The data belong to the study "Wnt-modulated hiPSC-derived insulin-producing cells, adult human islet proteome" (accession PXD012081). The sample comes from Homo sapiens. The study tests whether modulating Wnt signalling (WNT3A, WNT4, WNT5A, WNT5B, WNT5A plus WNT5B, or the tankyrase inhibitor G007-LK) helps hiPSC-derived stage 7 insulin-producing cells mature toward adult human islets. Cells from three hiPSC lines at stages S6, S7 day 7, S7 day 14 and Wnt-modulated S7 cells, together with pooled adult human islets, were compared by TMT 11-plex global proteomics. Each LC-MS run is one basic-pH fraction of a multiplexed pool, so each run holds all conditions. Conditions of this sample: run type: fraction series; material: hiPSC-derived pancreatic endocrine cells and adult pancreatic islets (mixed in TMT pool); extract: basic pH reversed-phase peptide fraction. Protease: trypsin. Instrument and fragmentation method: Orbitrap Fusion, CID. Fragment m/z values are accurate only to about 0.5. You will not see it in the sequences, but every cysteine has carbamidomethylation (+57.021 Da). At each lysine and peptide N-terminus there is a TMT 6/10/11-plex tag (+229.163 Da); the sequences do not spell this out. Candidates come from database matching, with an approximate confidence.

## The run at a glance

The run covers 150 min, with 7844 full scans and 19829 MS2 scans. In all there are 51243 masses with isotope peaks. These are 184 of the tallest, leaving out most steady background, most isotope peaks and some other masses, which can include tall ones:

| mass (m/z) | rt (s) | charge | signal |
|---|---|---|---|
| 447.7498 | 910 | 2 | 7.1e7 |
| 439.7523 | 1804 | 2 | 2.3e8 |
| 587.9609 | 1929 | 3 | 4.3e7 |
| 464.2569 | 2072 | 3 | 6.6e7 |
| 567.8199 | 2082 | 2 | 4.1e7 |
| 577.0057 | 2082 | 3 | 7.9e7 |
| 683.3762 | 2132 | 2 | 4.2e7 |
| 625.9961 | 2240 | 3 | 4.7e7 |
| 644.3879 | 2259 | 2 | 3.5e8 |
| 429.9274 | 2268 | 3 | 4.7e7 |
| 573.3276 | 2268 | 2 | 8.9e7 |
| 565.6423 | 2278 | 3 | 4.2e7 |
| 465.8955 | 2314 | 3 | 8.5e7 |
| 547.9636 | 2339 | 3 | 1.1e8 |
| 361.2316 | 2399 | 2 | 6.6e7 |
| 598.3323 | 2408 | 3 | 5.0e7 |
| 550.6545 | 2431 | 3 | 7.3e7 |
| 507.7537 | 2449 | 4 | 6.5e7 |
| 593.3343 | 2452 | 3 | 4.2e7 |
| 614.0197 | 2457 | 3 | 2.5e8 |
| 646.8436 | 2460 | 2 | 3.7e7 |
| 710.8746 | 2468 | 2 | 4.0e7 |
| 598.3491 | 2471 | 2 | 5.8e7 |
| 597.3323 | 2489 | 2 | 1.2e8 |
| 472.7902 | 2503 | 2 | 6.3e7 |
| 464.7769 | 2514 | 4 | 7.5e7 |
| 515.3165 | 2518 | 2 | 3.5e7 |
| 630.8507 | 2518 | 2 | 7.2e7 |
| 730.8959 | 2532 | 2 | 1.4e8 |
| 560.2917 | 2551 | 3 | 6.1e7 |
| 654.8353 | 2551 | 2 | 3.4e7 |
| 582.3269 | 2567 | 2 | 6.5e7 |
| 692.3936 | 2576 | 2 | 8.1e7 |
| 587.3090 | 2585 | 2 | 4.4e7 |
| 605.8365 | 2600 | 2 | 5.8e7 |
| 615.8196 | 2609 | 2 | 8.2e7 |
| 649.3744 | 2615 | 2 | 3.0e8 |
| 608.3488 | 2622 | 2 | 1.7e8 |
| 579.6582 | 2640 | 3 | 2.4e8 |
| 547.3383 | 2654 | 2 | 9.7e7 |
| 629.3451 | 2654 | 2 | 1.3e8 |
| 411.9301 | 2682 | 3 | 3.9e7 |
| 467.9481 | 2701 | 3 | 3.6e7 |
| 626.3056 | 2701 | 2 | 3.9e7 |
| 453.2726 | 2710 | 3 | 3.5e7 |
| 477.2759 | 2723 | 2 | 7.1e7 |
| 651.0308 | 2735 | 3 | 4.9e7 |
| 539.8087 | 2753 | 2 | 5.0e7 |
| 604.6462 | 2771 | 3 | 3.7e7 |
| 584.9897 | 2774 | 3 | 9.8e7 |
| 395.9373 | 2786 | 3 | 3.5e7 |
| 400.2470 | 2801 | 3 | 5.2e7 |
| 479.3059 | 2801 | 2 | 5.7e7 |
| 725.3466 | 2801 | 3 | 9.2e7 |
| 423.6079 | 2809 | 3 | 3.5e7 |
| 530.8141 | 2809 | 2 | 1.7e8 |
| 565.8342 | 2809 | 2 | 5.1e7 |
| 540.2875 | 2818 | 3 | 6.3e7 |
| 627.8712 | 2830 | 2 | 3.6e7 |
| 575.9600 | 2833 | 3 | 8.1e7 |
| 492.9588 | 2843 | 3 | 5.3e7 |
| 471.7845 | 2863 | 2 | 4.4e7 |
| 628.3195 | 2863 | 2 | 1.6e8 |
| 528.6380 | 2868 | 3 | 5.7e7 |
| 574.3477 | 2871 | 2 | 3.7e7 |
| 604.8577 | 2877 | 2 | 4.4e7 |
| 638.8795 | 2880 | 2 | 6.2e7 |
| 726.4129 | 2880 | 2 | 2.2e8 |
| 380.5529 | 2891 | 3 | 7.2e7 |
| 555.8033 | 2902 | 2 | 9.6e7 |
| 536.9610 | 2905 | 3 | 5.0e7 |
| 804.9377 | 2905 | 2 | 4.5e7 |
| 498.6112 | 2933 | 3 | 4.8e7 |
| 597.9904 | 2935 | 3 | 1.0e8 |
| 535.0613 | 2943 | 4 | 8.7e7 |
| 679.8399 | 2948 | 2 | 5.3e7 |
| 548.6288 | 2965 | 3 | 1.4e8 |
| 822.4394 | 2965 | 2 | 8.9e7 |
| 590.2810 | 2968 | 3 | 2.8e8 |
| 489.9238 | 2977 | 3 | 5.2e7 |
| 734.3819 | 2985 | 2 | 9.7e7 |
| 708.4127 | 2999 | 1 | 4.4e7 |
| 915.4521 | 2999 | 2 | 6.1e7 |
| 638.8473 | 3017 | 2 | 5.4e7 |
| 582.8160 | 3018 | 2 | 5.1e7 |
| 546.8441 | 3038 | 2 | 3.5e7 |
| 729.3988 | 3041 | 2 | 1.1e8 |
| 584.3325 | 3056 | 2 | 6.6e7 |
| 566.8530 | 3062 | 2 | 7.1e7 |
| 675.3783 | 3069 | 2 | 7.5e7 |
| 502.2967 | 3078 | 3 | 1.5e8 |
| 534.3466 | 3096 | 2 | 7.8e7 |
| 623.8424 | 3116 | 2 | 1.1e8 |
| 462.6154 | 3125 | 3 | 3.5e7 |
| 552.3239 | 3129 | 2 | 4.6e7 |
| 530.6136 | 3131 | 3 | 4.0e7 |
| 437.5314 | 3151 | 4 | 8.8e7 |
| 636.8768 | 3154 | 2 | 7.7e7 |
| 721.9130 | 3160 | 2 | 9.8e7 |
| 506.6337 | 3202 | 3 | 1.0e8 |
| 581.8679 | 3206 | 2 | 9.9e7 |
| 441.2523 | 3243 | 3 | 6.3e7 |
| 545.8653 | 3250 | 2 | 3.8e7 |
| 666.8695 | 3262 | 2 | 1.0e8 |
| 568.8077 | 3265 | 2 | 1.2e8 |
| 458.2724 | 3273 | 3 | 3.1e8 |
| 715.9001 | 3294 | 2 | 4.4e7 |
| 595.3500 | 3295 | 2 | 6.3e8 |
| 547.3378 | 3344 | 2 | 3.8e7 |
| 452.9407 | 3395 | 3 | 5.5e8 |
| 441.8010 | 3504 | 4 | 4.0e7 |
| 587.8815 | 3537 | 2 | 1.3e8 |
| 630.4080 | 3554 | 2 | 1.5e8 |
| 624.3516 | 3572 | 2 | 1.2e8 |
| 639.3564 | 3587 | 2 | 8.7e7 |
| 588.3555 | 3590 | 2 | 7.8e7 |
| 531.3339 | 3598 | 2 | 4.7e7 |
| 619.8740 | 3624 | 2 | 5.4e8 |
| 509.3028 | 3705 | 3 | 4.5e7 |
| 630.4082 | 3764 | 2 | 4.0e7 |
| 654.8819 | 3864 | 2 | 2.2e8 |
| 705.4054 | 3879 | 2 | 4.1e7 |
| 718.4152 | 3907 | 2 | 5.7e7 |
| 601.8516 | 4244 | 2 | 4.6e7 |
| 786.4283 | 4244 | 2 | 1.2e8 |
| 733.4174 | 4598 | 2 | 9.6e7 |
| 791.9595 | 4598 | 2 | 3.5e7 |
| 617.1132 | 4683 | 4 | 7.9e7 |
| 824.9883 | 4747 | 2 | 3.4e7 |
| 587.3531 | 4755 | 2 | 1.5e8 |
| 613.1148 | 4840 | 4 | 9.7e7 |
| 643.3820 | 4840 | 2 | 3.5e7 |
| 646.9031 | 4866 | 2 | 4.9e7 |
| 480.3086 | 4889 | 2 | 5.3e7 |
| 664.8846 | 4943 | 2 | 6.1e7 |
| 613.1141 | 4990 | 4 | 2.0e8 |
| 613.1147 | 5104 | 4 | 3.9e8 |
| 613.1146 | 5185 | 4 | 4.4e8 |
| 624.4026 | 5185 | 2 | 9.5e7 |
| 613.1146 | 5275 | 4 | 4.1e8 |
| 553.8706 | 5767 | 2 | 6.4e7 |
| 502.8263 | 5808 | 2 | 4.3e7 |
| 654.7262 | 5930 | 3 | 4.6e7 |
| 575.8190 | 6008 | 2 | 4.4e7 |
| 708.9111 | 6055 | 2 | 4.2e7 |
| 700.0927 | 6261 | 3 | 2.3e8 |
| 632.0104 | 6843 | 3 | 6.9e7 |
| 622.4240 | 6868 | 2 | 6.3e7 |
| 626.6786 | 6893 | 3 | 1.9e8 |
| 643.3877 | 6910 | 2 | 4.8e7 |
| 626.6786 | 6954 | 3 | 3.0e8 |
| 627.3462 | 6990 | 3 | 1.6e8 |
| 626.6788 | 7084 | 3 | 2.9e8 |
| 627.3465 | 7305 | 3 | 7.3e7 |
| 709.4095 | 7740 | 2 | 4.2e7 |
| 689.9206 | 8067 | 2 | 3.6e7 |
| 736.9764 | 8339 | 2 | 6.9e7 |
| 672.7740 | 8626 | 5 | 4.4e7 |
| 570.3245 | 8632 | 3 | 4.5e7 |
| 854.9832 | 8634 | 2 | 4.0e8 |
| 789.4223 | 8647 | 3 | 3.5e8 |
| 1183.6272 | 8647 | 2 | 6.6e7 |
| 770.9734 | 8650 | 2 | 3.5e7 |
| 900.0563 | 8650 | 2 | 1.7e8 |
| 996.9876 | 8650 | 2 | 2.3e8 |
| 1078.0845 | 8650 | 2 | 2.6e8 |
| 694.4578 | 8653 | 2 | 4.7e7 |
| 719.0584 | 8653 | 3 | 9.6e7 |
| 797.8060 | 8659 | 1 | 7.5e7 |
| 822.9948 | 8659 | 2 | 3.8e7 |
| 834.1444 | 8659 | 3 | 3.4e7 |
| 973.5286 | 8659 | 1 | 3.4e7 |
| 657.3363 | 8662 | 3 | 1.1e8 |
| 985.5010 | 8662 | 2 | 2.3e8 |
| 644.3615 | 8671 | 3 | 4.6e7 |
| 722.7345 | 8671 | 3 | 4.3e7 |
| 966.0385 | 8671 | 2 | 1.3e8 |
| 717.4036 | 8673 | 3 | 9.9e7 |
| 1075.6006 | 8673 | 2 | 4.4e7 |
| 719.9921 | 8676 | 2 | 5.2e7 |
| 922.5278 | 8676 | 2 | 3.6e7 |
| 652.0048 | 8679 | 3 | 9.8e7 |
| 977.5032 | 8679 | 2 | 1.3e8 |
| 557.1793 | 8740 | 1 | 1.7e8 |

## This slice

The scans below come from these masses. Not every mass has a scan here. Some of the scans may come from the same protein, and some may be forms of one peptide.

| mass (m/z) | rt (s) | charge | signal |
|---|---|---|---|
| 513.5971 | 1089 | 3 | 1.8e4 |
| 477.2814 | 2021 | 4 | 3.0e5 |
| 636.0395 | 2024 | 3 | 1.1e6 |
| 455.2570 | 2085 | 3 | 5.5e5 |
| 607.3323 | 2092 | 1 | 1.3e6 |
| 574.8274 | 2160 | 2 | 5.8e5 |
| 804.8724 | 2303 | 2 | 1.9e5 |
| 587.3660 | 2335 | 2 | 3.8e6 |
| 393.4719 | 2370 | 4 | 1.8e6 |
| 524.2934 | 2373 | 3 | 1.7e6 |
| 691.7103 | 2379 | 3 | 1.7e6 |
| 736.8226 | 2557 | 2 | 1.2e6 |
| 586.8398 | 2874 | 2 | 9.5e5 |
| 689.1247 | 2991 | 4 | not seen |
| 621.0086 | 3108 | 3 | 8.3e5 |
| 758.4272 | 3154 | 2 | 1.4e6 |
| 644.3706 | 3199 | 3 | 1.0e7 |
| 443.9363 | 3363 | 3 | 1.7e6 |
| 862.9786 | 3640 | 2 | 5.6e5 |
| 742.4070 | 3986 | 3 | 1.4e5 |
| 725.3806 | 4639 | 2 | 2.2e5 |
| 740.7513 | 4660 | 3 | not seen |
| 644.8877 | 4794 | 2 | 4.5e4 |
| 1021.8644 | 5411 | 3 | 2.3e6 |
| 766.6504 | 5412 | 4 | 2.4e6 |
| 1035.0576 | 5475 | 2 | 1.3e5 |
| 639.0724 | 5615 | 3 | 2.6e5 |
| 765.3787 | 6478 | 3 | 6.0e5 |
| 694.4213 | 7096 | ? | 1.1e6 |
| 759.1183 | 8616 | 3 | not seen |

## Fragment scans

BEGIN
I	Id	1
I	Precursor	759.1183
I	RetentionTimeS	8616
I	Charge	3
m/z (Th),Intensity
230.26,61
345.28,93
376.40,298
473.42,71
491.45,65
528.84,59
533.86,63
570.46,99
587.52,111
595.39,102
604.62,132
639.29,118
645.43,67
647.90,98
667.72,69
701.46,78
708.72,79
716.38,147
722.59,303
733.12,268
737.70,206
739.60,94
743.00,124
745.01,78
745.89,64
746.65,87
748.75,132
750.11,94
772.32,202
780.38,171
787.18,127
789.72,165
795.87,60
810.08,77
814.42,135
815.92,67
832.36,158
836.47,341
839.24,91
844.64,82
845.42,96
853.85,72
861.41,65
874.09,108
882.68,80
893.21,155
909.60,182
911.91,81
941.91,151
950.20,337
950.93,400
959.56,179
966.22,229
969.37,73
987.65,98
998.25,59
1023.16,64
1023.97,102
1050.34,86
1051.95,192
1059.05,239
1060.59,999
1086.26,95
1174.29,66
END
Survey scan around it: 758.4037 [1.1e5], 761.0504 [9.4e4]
ID: DIEEASLVKVELDK (0.99)
Source protein: Neurofilament medium polypeptide (NEFM, P07197)
Peak assignments: 950.93 = b_13²⁺, 836.47 = b_11²⁺, 722.59 = b_9²⁺, 376.40 = y_1, 966.22 = y_13²⁺, 909.60 = y_12²⁺, 780.38 = y_10²⁺, 832.36 = y_5, 893.21 = b_12²⁺, 716.38 = b_4 or y_4-NH3, 814.42 = y_5-H2O, 787.18 = b_5, 595.39 = y_6²⁺, 987.65 = b_7, 845.42 = y_11²⁺, 345.28 = b_1, 745.01 = y_9²⁺, 701.46 = y_8²⁺, 969.37 = b_7-H2O

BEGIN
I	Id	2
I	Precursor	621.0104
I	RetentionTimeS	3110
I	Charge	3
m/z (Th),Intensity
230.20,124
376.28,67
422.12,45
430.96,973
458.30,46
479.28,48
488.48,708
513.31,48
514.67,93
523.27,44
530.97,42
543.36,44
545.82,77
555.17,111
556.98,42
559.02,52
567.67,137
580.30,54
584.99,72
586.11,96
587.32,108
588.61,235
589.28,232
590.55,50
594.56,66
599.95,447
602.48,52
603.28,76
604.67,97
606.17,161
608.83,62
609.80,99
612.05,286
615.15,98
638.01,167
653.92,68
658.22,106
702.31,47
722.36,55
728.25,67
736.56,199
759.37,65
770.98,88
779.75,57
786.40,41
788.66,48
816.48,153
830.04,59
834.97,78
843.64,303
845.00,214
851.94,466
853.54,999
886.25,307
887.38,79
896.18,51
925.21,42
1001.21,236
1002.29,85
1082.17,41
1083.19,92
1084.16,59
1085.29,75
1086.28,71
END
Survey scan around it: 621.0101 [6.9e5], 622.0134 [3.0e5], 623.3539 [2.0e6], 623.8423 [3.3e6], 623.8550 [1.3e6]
ID: NNEALDDLKSQR (0.99)
Source protein: Endoplasmic reticulum junction formation protein lunapark (LNPK, Q9C0E8)
Peak assignments: 430.96 = y_5²⁺, 488.48 = y_6²⁺, 886.25 = b_6, 843.64 = b_11²⁺, 1001.21 = b_7, 736.56 = b_9²⁺, 638.01 = y_9²⁺, 587.32 = b_3, 658.22 = b_4, 615.15 = parent-H2O³⁺, 770.98 = b_10-H2O²⁺, 1002.29 = b_7+i, 887.38 = b_6+i, 545.82 = y_7²⁺, 759.37 = y_11²⁺, 779.75 = b_10²⁺, 602.48 = y_8²⁺, 702.31 = y_10²⁺, 458.30 = b_2

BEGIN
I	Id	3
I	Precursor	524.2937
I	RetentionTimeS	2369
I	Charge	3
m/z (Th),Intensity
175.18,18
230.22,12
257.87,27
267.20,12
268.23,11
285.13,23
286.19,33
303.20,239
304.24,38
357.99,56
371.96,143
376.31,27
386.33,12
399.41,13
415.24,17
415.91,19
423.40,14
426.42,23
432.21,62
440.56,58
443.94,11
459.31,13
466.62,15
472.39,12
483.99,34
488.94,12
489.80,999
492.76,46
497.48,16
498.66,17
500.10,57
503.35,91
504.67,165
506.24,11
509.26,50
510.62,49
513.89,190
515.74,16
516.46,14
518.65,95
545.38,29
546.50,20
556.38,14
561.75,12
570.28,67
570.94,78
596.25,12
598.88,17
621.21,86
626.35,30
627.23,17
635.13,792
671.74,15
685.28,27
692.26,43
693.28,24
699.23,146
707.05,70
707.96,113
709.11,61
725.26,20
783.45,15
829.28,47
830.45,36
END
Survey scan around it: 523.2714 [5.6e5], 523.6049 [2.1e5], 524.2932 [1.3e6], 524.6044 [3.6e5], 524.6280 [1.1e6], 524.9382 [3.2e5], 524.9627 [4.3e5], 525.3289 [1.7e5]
ID: QRVEHFLEQR (0.99)
Source protein: Receptor expression-enhancing protein 6 (REEP6, Q96HR9)
Peak assignments: 635.13 = b_8²⁺, 303.20 = y_2, 513.89 = b_6²⁺, 504.67 = b_6-H2O²⁺, 699.23 = b_9²⁺, 371.96 = b_4²⁺, 570.28 = b_7²⁺, 432.21 = y_3, 357.99 = b_1, 829.28 = y_6, 692.26 = y_5, 545.38 = y_4, 693.28 = y_5+i, 285.13 = y_2-H2O

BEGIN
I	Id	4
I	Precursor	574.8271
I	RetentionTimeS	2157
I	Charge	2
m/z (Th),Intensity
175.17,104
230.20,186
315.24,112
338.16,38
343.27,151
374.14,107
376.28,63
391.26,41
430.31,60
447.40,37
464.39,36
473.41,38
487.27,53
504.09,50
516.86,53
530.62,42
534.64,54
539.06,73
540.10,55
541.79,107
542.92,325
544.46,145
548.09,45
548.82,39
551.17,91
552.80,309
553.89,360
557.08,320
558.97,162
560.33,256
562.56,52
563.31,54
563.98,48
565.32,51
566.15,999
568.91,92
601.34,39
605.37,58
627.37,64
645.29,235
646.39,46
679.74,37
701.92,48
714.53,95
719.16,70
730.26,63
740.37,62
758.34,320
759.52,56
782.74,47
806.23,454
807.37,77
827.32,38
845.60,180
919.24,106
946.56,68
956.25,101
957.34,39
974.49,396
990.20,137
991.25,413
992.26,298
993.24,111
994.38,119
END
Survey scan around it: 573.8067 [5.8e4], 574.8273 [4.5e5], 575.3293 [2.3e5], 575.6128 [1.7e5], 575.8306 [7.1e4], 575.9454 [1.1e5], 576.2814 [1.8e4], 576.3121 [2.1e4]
ID: ISNTISER (0.99)
Source protein: Polyunsaturated fatty acid 5-lipoxygenase (ALOX5, P09917)
Peak assignments: 566.15 = parent-H2O²⁺, 806.23 = y_7, 974.49 = b_7, 758.34 = b_5, 645.29 = b_4, 845.60 = b_6, 343.27 = b_1, 544.46 = b_3, 315.24 = a_1, 374.14 = y_3-NH3, 175.17 = y_1, 807.37 = y_7+i, 946.56 = a_7, 627.37 = b_4-H2O, 740.37 = b_5-H2O, 430.31 = b_2, 605.37 = y_5, 759.52 = b_5+i, 487.27 = y_4-NH3, 646.39 = b_4+i, 391.26 = y_3, 827.32 = b_6-H2O

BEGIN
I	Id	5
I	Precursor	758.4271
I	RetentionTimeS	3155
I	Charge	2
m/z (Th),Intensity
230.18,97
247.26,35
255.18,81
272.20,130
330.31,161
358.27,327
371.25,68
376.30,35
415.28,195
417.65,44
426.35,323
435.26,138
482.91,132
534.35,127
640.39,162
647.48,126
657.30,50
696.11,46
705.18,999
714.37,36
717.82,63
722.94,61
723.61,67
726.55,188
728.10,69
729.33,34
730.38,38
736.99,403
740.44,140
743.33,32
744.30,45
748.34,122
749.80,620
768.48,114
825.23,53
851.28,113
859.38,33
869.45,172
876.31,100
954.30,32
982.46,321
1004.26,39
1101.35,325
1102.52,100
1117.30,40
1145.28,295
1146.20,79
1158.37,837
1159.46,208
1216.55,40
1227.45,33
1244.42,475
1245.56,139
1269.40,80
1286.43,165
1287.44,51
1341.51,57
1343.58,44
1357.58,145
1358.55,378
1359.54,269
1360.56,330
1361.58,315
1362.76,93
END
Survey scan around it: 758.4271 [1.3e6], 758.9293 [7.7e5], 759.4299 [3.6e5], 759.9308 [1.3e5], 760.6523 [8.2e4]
ID: QGPQQTLYVPR (0.99)
Source protein: Beta-galactosidase-1-like protein (GLB1L, Q6UWU2)
Peak assignments: 1158.37 = y_10, 749.80 = parent-H2O²⁺, 1244.42 = b_9, 358.27 = b_1, 1101.35 = y_9, 982.46 = b_7, 1145.28 = b_8, 1159.46 = y_10+i, 415.28 = b_2, 869.45 = b_6, 640.39 = b_4, 330.31 = a_1, 740.44 = a_5, 1245.56 = b_9+i, 272.20 = y_2, 534.35 = y_4, 647.48 = y_5, 748.34 = y_6, 768.48 = b_5, 851.28 = b_6-H2O, 876.31 = y_7, 1102.52 = y_9+i, 255.18 = y_2-NH3, 1146.20 = b_8+i, 371.25 = y_3, 1341.51 = b_10, 1216.55 = a_9, 730.38 = y_6-H2O, 1227.45 = b_9-NH3, 859.38 = y_7-NH3

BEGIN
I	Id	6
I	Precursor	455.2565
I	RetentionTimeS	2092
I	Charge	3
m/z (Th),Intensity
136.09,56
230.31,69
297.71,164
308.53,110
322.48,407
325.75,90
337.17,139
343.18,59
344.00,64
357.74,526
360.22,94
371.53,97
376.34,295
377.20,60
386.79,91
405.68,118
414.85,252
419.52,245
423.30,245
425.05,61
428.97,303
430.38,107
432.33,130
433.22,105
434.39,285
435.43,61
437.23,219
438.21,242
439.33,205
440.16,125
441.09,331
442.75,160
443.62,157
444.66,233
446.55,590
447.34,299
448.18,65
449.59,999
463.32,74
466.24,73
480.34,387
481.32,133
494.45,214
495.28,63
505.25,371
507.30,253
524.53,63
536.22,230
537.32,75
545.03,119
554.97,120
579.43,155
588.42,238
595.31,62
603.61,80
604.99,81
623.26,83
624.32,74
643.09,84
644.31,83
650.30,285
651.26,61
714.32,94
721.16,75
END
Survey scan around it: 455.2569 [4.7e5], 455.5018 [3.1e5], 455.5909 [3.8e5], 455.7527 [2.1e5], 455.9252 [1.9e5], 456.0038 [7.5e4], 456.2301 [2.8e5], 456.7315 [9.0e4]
ID: LHYANCK (0.99)
Source protein: DNA-directed RNA polymerase I subunit RPA1 (POLR1A, O95602)
Peak assignments: 449.59 = parent-H2O³⁺, 357.74 = b_4²⁺, 322.48 = b_3²⁺, 480.34 = b_2, 376.34 = y_1, 650.30 = y_3, 414.85 = b_5²⁺, 536.22 = y_2, 442.75 = y_5²⁺, 481.32 = b_2+i, 714.32 = b_4, 537.32 = y_2+i, 651.26 = y_3+i, 377.20 = y_1+i, 343.18 = b_1, 136.09 = Y immonium

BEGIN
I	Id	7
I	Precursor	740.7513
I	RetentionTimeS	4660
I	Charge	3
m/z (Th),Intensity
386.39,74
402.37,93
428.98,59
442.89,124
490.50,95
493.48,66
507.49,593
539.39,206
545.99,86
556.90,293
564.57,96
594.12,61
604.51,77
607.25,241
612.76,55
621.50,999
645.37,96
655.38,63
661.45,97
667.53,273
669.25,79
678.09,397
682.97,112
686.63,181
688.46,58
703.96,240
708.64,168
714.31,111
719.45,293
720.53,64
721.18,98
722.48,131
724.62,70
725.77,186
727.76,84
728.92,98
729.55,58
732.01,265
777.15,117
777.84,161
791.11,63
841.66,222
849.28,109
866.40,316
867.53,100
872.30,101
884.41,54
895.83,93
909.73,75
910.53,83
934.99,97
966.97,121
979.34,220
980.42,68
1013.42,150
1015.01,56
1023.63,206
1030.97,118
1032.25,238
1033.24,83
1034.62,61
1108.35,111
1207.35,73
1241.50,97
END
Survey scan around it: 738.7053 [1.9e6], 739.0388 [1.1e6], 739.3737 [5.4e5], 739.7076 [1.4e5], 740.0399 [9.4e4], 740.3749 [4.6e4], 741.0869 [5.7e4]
ID: RTVNALEVELQAQHNLR (0.99)
Peak assignments: 621.50 = b_9²⁺, 507.49 = b_7²⁺, 678.09 = b_10²⁺, 866.40 = y_7, 556.90 = b_8²⁺, 667.53 = y_5, 607.25 = b_14³⁺, 841.66 = b_13²⁺, 979.34 = y_8, 539.39 = y_4, 1023.63 = b_16²⁺, 725.77 = y_12²⁺, 777.84 = b_12²⁺, 1013.42 = b_7, 442.89 = b_6²⁺, 966.97 = b_15²⁺, 682.97 = b_16³⁺, 1108.35 = y_9, 1241.50 = b_9, 490.50 = y_8²⁺, 402.37 = y_3, 604.51 = y_10²⁺, 980.42 = y_8+i, 884.41 = b_6

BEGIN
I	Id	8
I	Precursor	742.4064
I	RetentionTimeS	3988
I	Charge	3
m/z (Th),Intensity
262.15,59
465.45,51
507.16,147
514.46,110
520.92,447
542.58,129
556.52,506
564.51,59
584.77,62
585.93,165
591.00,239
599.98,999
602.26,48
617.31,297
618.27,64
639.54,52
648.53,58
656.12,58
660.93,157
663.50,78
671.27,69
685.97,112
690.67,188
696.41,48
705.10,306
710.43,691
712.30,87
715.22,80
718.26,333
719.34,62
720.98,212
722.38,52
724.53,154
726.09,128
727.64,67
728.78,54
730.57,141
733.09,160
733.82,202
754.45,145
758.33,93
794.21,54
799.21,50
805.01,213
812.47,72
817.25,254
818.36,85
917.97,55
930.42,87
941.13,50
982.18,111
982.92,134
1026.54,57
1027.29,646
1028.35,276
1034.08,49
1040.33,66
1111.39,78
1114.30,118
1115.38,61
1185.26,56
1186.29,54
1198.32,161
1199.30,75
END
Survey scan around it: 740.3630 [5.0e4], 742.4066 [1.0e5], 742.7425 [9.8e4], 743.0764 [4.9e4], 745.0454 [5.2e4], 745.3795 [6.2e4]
ID: RVSVSPGQASPLVTPEESR (0.99)
Source protein: tRNA pseudouridine synthase-like 1 (PUSL1, Q8N0Z8)
Peak assignments: 599.98 = b_10²⁺, 1027.29 = y_9, 556.52 = b_9²⁺, 520.92 = b_8²⁺, 718.26 = y_6, 705.10 = b_12²⁺, 617.31 = y_5, 1028.35 = y_9+i, 817.25 = y_7, 805.01 = b_14²⁺, 754.45 = b_13²⁺, 982.92 = b_17²⁺, 1114.30 = y_10, 685.97 = y_13²⁺, 514.46 = y_9²⁺, 758.33 = b_5, 930.42 = y_8, 818.36 = y_7+i, 1111.39 = b_9, 671.27 = b_4, 1040.33 = b_8, 618.27 = y_5+i, 719.34 = y_6+i, 1115.38 = y_10+i, 262.15 = y_2, 917.97 = b_16²⁺, 799.21 = y_7-H2O

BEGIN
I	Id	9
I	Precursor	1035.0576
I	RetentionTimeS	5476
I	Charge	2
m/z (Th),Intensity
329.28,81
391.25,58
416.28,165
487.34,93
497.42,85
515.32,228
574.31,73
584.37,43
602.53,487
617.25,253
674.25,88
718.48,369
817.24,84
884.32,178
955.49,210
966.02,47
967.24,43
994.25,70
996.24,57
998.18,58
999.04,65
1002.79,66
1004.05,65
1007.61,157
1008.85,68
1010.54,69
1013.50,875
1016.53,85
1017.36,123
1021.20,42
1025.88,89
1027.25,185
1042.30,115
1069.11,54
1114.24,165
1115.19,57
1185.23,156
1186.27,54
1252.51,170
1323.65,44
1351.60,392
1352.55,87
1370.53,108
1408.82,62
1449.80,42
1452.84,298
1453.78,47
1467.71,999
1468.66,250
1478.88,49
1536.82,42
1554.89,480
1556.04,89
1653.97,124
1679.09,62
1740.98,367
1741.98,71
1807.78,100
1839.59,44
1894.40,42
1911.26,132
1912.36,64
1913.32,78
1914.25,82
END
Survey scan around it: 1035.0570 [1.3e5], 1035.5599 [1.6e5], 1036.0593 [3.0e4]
Compared with scan 8, this peptide measures about 156.10 Da lighter. The peaks in common include that scan's y_5, y_6, y_7 and y_10. Moved by the same mass: scan 8's b_4 to 515.32 (b_3 here), b_5 to 602.53 (b_4 here), b_8 to 884.32 (b_7 here), b_9 to 955.49 (b_8 here).
ID: VSVSPGQASPLVTPEESR (0.99)
Source protein: tRNA pseudouridine synthase-like 1 (PUSL1, Q8N0Z8)
Peak assignments: 1467.71 = y_14, 602.53 = b_4, 1554.89 = y_15, 1351.60 = b_12, 718.48 = y_6, 1740.98 = y_17, 1452.84 = b_13, 617.25 = y_5, 1468.66 = y_14+i, 515.32 = b_3, 955.49 = b_8, 884.32 = b_7, 1252.51 = b_11, 416.28 = b_2, 1114.24 = y_10, 1653.97 = y_16, 1042.30 = b_9, 1370.53 = y_13, 1807.78 = b_16, 487.34 = a_3, 1025.88 = parent-H2O²⁺, 1556.04 = y_15+i, 1352.55 = b_12+i, 497.42 = b_3-H2O, 817.24 = y_7, 329.28 = b_1, 574.31 = a_4, 1741.98 = y_17+i, 1010.54 = y_9-NH3, 1679.09 = b_15, 391.25 = y_3, 1115.19 = y_10+i, 1453.78 = b_13+i, 1323.65 = a_12, 584.37 = b_4-H2O, 1536.82 = y_15-H2O, 1449.80 = y_14-H2O

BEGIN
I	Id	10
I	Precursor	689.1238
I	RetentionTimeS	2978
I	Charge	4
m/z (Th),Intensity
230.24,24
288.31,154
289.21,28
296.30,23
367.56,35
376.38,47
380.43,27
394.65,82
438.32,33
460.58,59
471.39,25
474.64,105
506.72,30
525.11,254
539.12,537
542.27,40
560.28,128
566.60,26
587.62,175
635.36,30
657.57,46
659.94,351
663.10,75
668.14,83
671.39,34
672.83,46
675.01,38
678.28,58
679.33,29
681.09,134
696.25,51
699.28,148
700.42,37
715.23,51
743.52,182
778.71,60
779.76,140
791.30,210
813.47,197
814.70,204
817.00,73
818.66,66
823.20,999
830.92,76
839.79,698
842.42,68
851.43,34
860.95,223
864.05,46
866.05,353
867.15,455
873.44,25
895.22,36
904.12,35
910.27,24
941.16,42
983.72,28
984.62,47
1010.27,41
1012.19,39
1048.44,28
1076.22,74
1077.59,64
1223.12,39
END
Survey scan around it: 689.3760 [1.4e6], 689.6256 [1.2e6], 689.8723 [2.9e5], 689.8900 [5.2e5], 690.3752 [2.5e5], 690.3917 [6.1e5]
ID: AKECEPPSAGAAVTARPGQEIR (0.99)
Source protein: Endoplasmic reticulum junction formation protein lunapark (LNPK, Q9C0E8)
Peak assignments: 823.20 = b_20³⁺, 839.79 = y_17²⁺, 539.12 = b_5²⁺, 791.30 = y_16²⁺, 814.70 = b_12²⁺, 743.52 = b_10²⁺, 587.62 = b_6²⁺, 288.31 = y_2, 699.28 = y_6, 779.76 = b_19³⁺, 560.28 = y_17³⁺, 474.64 = b_4²⁺, 394.65 = b_3²⁺, 864.05 = b_13²⁺, 700.42 = y_6+i, 904.12 = y_18²⁺

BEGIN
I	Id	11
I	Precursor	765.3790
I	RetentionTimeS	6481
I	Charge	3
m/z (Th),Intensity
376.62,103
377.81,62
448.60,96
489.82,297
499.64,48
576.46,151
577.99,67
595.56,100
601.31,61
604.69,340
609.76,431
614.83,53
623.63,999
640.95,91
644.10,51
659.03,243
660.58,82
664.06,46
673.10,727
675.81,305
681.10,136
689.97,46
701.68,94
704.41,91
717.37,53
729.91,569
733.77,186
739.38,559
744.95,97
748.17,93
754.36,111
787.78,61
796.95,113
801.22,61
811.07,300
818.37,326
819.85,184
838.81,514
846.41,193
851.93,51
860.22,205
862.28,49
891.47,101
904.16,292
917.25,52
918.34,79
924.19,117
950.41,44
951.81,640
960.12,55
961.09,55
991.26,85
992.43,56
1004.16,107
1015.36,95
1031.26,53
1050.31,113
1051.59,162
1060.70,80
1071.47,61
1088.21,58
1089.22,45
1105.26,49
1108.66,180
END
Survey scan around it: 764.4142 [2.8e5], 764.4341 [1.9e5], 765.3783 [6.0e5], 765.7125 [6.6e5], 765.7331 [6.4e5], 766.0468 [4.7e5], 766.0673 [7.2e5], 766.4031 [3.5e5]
ID: FPWTTENTGNVNQQCIR (0.90)
Source protein: cGMP-specific 3',5'-cyclic phosphodiesterase (PDE5A, O76074)
Peak assignments: 623.63 = b_9-H2O²⁺, 729.91 = b_11-H2O²⁺, 818.37 = y_6, 860.22 = b_13²⁺, 1051.59 = b_16-H2O²⁺, 576.46 = y_4, 924.19 = b_14²⁺, 1004.16 = b_15²⁺, 595.56 = y_10²⁺, 704.41 = y_5, 1060.70 = b_16²⁺, 1071.47 = y_9-NH3, 862.28 = b_5

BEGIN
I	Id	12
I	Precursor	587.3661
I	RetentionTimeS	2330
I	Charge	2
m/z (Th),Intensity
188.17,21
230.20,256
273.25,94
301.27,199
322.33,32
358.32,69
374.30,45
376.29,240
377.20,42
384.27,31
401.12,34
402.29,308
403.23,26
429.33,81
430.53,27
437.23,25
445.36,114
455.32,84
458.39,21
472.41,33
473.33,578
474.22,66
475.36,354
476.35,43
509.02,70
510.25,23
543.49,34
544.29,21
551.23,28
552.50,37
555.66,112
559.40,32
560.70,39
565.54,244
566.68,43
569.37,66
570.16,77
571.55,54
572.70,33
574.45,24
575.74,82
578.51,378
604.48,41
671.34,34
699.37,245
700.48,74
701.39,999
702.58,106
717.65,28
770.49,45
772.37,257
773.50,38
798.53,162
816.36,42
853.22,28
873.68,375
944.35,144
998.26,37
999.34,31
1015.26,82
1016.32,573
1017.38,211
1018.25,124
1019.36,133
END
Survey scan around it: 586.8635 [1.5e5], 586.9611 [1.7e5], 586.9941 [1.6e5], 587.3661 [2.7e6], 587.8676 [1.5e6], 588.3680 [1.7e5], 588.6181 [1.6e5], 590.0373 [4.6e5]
ID: ATAPEVK (0.99)
Source protein: Neurofilament medium polypeptide (NEFM, P07197)
Peak assignments: 701.39 = y_4, 473.33 = b_3, 578.51 = parent-H2O²⁺, 873.68 = y_6, 475.36 = y_2, 402.29 = b_2, 772.37 = y_5, 699.37 = b_5, 376.29 = y_1, 301.27 = b_1, 798.53 = b_6, 445.36 = a_3, 702.58 = y_4+i, 273.25 = a_1, 455.32 = b_3-H2O, 700.48 = b_5+i, 358.32 = y_1-H2O, 474.22 = b_3+i, 770.49 = a_6, 374.30 = a_2, 476.35 = y_2+i, 377.20 = y_1+i, 604.48 = y_3, 773.50 = y_5+i, 552.50 = b_4-H2O, 384.27 = b_2-H2O, 403.23 = b_2+i, 458.39 = y_2-NH3

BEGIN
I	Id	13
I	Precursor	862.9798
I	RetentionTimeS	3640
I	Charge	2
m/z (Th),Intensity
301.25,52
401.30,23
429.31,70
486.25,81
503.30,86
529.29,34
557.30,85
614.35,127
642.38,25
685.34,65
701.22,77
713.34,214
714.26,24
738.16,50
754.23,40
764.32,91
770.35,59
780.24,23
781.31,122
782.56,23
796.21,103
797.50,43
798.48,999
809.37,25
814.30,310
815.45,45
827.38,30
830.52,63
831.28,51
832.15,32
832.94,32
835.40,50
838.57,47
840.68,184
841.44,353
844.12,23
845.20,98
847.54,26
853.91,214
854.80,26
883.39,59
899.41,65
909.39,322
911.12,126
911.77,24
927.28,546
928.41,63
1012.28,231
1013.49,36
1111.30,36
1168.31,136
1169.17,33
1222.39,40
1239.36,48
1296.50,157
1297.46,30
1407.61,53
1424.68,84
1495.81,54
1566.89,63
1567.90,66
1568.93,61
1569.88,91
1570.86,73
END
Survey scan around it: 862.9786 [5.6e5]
ID: AQGAGVTLPPTPSGSR (0.99)
Source protein: Pyridoxal-dependent decarboxylase domain-containing protein 1 (PDXDC1, Q6P996)
Peak assignments: 798.48 = y_8, 927.28 = b_8, 909.39 = b_8-H2O, 814.30 = b_7, 1012.28 = y_10, 853.91 = parent-H2O²⁺, 713.34 = b_6, 1296.50 = y_14, 1168.31 = y_12, 614.35 = b_5, 781.31 = y_8-NH3, 796.21 = b_7-H2O, 503.30 = y_5, 557.30 = b_4, 1424.68 = y_15, 486.25 = b_3, 701.22 = y_7, 429.31 = b_2, 685.34 = a_6, 899.41 = a_8, 928.41 = b_8+i, 1407.61 = y_15-NH3, 815.45 = b_7+i, 797.50 = b_7-NH3, 529.29 = a_4, 1169.17 = y_12+i, 1297.46 = y_14+i, 714.26 = b_6+i, 401.30 = a_2, 780.24 = y_8-H2O

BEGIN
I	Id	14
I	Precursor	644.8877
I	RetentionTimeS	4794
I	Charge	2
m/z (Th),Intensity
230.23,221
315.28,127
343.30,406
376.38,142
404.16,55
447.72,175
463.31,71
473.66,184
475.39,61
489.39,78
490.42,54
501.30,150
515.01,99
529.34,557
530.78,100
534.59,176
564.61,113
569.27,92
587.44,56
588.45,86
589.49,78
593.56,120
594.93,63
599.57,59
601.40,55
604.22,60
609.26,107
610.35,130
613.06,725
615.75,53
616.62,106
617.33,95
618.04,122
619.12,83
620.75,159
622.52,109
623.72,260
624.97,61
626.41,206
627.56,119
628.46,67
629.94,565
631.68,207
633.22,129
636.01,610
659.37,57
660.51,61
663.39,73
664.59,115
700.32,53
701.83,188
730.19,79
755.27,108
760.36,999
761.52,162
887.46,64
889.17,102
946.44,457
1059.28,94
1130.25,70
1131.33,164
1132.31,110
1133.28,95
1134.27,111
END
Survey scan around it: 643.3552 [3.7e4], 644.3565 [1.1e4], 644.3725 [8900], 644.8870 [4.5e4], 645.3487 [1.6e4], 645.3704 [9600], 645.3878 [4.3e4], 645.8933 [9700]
ID: LWPEASK (0.99)
Source protein: Sacsin (SACS, Q9NZJ4)
Peak assignments: 760.36 = y_5, 636.01 = parent-H2O²⁺, 529.34 = b_2, 946.44 = y_6, 343.30 = b_1, 626.41 = b_3, 534.59 = y_3, 761.52 = y_5+i, 501.30 = a_2, 376.38 = y_1, 315.28 = a_1, 755.27 = b_4, 663.39 = y_4, 463.31 = y_2

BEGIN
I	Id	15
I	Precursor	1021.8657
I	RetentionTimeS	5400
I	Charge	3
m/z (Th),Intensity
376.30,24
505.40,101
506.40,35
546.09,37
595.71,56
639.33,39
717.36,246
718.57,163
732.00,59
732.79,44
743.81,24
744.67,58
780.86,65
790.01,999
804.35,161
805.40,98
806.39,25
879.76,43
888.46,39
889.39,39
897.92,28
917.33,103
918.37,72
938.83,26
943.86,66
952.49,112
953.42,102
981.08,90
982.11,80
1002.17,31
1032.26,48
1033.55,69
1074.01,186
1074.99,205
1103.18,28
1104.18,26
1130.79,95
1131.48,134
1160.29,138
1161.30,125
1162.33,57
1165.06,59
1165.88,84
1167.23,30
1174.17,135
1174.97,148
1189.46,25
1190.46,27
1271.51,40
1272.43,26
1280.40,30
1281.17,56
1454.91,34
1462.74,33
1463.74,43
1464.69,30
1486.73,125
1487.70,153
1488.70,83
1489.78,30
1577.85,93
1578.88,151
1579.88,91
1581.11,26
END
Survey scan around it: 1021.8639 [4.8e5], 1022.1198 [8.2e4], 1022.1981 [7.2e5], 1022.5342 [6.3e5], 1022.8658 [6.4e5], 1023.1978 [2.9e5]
ID: LKETCVSGEDPTQGADLSPDEK (0.99)
Source protein: A-kinase anchor protein 12 (AKAP12, Q02952)
Peak assignments: 717.36 = y_4, 1074.01 = b_16²⁺, 804.35 = y_5, 1160.29 = y_9, 1174.17 = b_18²⁺, 1486.73 = y_12, 1161.30 = y_9+i, 952.49 = b_13²⁺, 917.33 = y_6, 505.40 = y_2, 805.40 = y_5+i, 1130.79 = b_17²⁺, 1577.85 = b_10, 981.08 = b_14²⁺, 918.37 = y_6+i, 732.00 = b_9²⁺, 1165.06 = b_18-H2O²⁺, 888.46 = b_12²⁺, 506.40 = y_2+i, 1462.74 = b_9, 1280.40 = b_20²⁺, 743.81 = y_12²⁺, 376.30 = y_1

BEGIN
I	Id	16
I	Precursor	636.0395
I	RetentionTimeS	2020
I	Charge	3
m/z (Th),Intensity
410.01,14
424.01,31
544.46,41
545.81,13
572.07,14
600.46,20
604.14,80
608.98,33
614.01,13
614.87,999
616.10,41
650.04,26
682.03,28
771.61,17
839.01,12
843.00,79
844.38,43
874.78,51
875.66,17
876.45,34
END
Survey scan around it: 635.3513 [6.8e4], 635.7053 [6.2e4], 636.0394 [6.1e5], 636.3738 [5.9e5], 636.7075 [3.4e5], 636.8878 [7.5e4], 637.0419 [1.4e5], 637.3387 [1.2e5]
ID: ATSKPM(+15.99)GGSAPAK (0.90)
Source protein: Cytoskeleton-associated protein 5 (CKAP5, Q14008)
Peak assignments: 544.46 = y_3, 424.01 = b_4²⁺, 682.03 = b_10²⁺

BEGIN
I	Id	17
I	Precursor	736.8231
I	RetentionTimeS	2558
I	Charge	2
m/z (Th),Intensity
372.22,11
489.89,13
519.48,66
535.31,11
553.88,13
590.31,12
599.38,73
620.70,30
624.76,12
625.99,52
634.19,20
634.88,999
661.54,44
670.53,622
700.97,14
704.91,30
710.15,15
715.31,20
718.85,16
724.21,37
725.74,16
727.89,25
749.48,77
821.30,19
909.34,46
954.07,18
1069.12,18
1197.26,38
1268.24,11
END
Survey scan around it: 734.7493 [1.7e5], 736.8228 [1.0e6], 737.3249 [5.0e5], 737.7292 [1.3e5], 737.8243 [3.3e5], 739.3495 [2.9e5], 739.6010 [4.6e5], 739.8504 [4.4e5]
ID: AAFTECCQAAD (0.90)
Source protein: Albumin (ALB, P02768)
Peak assignments: 749.48 = b_5, 519.48 = b_3, 909.34 = b_6, 1197.26 = b_8, 724.21 = y_6, 727.89 = parent-H2O²⁺

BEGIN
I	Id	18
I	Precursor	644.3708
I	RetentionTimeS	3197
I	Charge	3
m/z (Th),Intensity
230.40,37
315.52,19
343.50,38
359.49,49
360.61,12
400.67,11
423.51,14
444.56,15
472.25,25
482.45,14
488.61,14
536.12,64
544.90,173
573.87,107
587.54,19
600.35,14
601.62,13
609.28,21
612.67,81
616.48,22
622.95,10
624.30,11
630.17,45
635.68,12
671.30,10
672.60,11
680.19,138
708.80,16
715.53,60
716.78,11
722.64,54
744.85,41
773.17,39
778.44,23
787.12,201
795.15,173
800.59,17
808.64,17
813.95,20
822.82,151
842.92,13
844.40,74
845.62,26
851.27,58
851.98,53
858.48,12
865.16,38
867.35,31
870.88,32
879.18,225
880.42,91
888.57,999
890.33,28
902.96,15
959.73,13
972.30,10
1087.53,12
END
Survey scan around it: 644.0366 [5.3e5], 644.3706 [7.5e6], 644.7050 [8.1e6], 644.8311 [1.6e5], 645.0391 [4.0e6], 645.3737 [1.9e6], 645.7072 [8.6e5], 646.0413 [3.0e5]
ID: LTEAAEQNKEAIR (0.99)
Source protein: Neurofilament medium polypeptide (NEFM, P07197)
Peak assignments: 879.18 = b_12²⁺, 787.12 = b_10²⁺, 795.15 = y_12²⁺, 822.82 = b_11²⁺, 680.19 = y_10²⁺, 844.40 = b_6, 715.53 = b_5, 722.64 = b_9²⁺, 359.49 = y_3, 744.85 = y_11²⁺, 343.50 = b_1, 616.48 = a_4, 609.28 = y_8²⁺, 360.61 = y_3+i

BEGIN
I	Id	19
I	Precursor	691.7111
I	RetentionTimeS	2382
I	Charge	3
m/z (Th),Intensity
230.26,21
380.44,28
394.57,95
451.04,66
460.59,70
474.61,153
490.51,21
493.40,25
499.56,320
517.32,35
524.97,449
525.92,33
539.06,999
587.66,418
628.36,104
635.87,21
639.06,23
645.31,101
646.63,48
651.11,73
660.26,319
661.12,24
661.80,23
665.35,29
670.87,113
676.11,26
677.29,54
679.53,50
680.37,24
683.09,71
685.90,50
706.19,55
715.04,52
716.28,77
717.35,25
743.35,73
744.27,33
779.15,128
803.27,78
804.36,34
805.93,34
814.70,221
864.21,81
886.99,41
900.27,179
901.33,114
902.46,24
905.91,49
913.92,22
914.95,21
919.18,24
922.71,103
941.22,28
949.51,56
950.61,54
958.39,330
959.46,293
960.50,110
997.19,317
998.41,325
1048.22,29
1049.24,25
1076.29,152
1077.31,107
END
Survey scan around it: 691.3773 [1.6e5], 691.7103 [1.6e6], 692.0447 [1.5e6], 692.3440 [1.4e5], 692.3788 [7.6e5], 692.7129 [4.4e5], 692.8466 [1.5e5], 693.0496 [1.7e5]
Compared with scan 10, this peptide measures about 680.35 Da lighter. Recurring here: that scan's b_3²⁺, b_4²⁺, b_5²⁺, b_6²⁺, b_10²⁺, b_12²⁺ and b_13²⁺. Shifted by that mass, divided by the ion's charge: that scan's y_17²⁺ to 499.56 (y_11²⁺ here).
ID: AKECEPPSAGAAVTAR (0.99)
Source protein: Endoplasmic reticulum junction formation protein lunapark (LNPK, Q9C0E8)
Peak assignments: 539.06 = b_5²⁺, 587.66 = b_6²⁺, 499.56 = y_11²⁺, 997.19 = y_11, 814.70 = b_12²⁺, 900.27 = y_10, 474.61 = b_4²⁺, 1076.29 = b_5, 779.15 = b_11²⁺, 901.33 = y_10+i, 1077.31 = b_5+i, 645.31 = y_7, 394.57 = b_3²⁺, 864.21 = b_13²⁺, 803.27 = y_9, 716.28 = y_8, 743.35 = b_10²⁺, 886.99 = y_15²⁺, 517.32 = y_5, 804.36 = y_9+i, 717.35 = y_8+i

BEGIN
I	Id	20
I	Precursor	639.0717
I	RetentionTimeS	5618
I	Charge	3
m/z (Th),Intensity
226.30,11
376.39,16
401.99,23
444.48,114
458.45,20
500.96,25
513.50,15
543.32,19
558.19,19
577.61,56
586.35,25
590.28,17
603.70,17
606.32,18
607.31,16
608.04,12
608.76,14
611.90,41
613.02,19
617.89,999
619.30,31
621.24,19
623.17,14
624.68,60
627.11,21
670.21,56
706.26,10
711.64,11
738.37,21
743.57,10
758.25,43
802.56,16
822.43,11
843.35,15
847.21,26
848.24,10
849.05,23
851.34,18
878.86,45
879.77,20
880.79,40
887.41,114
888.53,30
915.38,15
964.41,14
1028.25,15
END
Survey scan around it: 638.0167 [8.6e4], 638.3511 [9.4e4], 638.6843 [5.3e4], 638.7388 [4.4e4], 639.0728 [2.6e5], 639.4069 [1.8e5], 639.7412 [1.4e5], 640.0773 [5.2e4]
ID: SLM(+15.99)PQIIPGKK (0.99)
Source protein: Protein O-mannosyl-transferase TMTC3 (TMTC3, Q6ZXV5)
Peak assignments: 887.41 = y_4, 444.48 = y_4²⁺, 670.21 = y_8²⁺, 888.53 = y_4+i, 500.96 = y_5²⁺, 401.99 = b_5²⁺

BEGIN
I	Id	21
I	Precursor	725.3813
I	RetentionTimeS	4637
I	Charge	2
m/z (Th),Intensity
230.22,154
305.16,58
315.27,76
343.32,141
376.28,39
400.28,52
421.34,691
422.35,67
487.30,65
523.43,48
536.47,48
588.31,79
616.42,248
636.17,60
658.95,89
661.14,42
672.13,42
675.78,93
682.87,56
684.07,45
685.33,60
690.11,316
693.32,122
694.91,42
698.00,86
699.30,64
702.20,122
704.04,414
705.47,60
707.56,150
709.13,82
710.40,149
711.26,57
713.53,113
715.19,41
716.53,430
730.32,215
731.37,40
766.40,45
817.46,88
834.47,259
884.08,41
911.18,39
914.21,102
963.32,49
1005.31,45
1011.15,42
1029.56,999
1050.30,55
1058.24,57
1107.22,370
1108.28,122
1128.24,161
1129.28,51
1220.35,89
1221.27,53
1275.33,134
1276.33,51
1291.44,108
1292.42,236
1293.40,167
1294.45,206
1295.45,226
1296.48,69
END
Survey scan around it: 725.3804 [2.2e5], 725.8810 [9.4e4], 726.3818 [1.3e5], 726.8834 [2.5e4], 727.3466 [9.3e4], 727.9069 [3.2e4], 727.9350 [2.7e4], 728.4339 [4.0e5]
ID: IGSENPSDVFR (0.99)
Source protein: Ubiquitin carboxyl-terminal hydrolase 13 (USP13, Q92995)
Peak assignments: 1029.56 = b_8, 421.34 = y_3, 716.53 = parent-H2O²⁺, 1107.22 = y_10, 834.47 = y_7, 616.42 = b_4, 730.32 = b_5, 343.32 = b_1, 1108.28 = y_10+i, 817.46 = y_7-NH3, 588.31 = a_4, 315.27 = a_1, 422.35 = y_3+i, 487.30 = b_3, 305.16 = y_2-NH3, 400.28 = b_2, 963.32 = y_8, 536.47 = y_4, 731.37 = b_5+i

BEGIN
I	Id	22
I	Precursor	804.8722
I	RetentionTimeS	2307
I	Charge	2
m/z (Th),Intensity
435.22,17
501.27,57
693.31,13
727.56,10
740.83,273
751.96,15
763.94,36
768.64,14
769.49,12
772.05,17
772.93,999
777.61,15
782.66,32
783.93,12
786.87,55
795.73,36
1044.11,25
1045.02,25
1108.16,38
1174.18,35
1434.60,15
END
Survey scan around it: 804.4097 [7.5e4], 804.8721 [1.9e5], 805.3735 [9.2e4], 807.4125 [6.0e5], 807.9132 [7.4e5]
ID: VGDGM(+15.99)NAYM(+15.99)AYR (0.60)
Source protein: Sorting nexin-2 (SNX2, O60749), if the peptide is right
Peak assignments: 501.27 = b_3, 795.73 = parent-H2O²⁺, 1434.60 = b_11

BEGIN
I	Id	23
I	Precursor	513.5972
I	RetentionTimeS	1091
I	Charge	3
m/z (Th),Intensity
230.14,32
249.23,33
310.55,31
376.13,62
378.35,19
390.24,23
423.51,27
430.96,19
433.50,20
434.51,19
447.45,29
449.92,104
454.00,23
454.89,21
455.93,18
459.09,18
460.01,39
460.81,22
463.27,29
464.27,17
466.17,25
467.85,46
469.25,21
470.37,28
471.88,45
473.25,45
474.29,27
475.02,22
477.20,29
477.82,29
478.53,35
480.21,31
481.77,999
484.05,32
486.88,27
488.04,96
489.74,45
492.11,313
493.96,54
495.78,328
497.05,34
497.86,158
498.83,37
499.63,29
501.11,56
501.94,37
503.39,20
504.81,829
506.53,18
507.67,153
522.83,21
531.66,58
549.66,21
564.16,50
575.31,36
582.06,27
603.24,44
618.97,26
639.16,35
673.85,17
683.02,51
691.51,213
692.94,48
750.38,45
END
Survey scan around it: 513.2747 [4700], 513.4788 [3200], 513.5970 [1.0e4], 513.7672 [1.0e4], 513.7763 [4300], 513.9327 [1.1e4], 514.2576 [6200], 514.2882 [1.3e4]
ID: FSRPEESSQSR (0.90)
Source protein: Sacsin (SACS, Q9NZJ4)
Peak assignments: 507.67 = parent-H2O³⁺, 488.04 = b_6²⁺, 477.20 = y_4, 390.24 = y_3

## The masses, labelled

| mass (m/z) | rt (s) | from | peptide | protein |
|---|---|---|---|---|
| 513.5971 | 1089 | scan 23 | FSRPEESSQSR | SACS |
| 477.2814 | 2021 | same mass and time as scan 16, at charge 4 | ATSKPM(+15.99)GGSAPAK | CKAP5 |
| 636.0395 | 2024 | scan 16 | ATSKPM(+15.99)GGSAPAK | CKAP5 |
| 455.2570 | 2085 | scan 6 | LHYANCK | POLR1A |
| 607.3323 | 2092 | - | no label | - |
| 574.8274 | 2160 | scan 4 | ISNTISER | ALOX5 |
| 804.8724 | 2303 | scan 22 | VGDGM(+15.99)NAYM(+15.99)AYR (uncertain) | SNX2, if the peptide is right |
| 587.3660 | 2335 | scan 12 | ATAPEVK | NEFM |
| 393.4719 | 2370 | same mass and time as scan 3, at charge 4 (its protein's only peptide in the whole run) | QRVEHFLEQR | REEP6 (rests on one peptide) |
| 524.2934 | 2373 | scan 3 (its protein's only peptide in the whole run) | QRVEHFLEQR | REEP6 (rests on one peptide) |
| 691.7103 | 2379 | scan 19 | AKECEPPSAGAAVTAR | LNPK |
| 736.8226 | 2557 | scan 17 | AAFTECCQAAD | ALB |
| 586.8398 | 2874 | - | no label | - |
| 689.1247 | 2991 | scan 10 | AKECEPPSAGAAVTARPGQEIR | LNPK |
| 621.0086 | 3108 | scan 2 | NNEALDDLKSQR | LNPK |
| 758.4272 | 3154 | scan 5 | QGPQQTLYVPR | GLB1L |
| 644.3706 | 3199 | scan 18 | LTEAAEQNKEAIR | NEFM |
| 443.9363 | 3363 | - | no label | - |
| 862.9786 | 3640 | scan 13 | AQGAGVTLPPTPSGSR | PDXDC1 |
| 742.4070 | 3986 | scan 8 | RVSVSPGQASPLVTPEESR | PUSL1 |
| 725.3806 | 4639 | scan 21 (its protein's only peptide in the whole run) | IGSENPSDVFR | USP13 (rests on one peptide) |
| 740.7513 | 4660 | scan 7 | RTVNALEVELQAQHNLR | - |
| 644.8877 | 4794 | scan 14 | LWPEASK | SACS |
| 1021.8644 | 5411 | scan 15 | LKETCVSGEDPTQGADLSPDEK | AKAP12 |
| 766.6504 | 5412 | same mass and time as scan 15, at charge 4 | LKETCVSGEDPTQGADLSPDEK | AKAP12 |
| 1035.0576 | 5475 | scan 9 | VSVSPGQASPLVTPEESR | PUSL1 |
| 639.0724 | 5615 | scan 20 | SLM(+15.99)PQIIPGKK | TMTC3 |
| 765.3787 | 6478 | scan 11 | FPWTTENTGNVNQQCIR | PDE5A |
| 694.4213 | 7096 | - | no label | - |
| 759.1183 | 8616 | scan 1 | DIEEASLVKVELDK | NEFM |

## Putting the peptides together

- Scans 1, 12 and 18: 3 peptides of Neurofilament medium polypeptide (NEFM, P07197). These scans cover residues 209-222, 299-311 and 515-521 of its 916 residues.
- Scans 2, 10 and 19: 3 peptides of Endoplasmic reticulum junction formation protein lunapark (LNPK, Q9C0E8). These scans cover residues 105-116 and 146-167 of its 428 residues.
- Scans 8 and 9: 2 peptides of tRNA pseudouridine synthase-like 1 (PUSL1, Q8N0Z8). These scans cover residues 197-215 of its 303 residues.
- Scans 14 and 23: 2 peptides of Sacsin (SACS, Q9NZJ4). These scans cover residues 534-540 and 4245-4255 of its 4579 residues.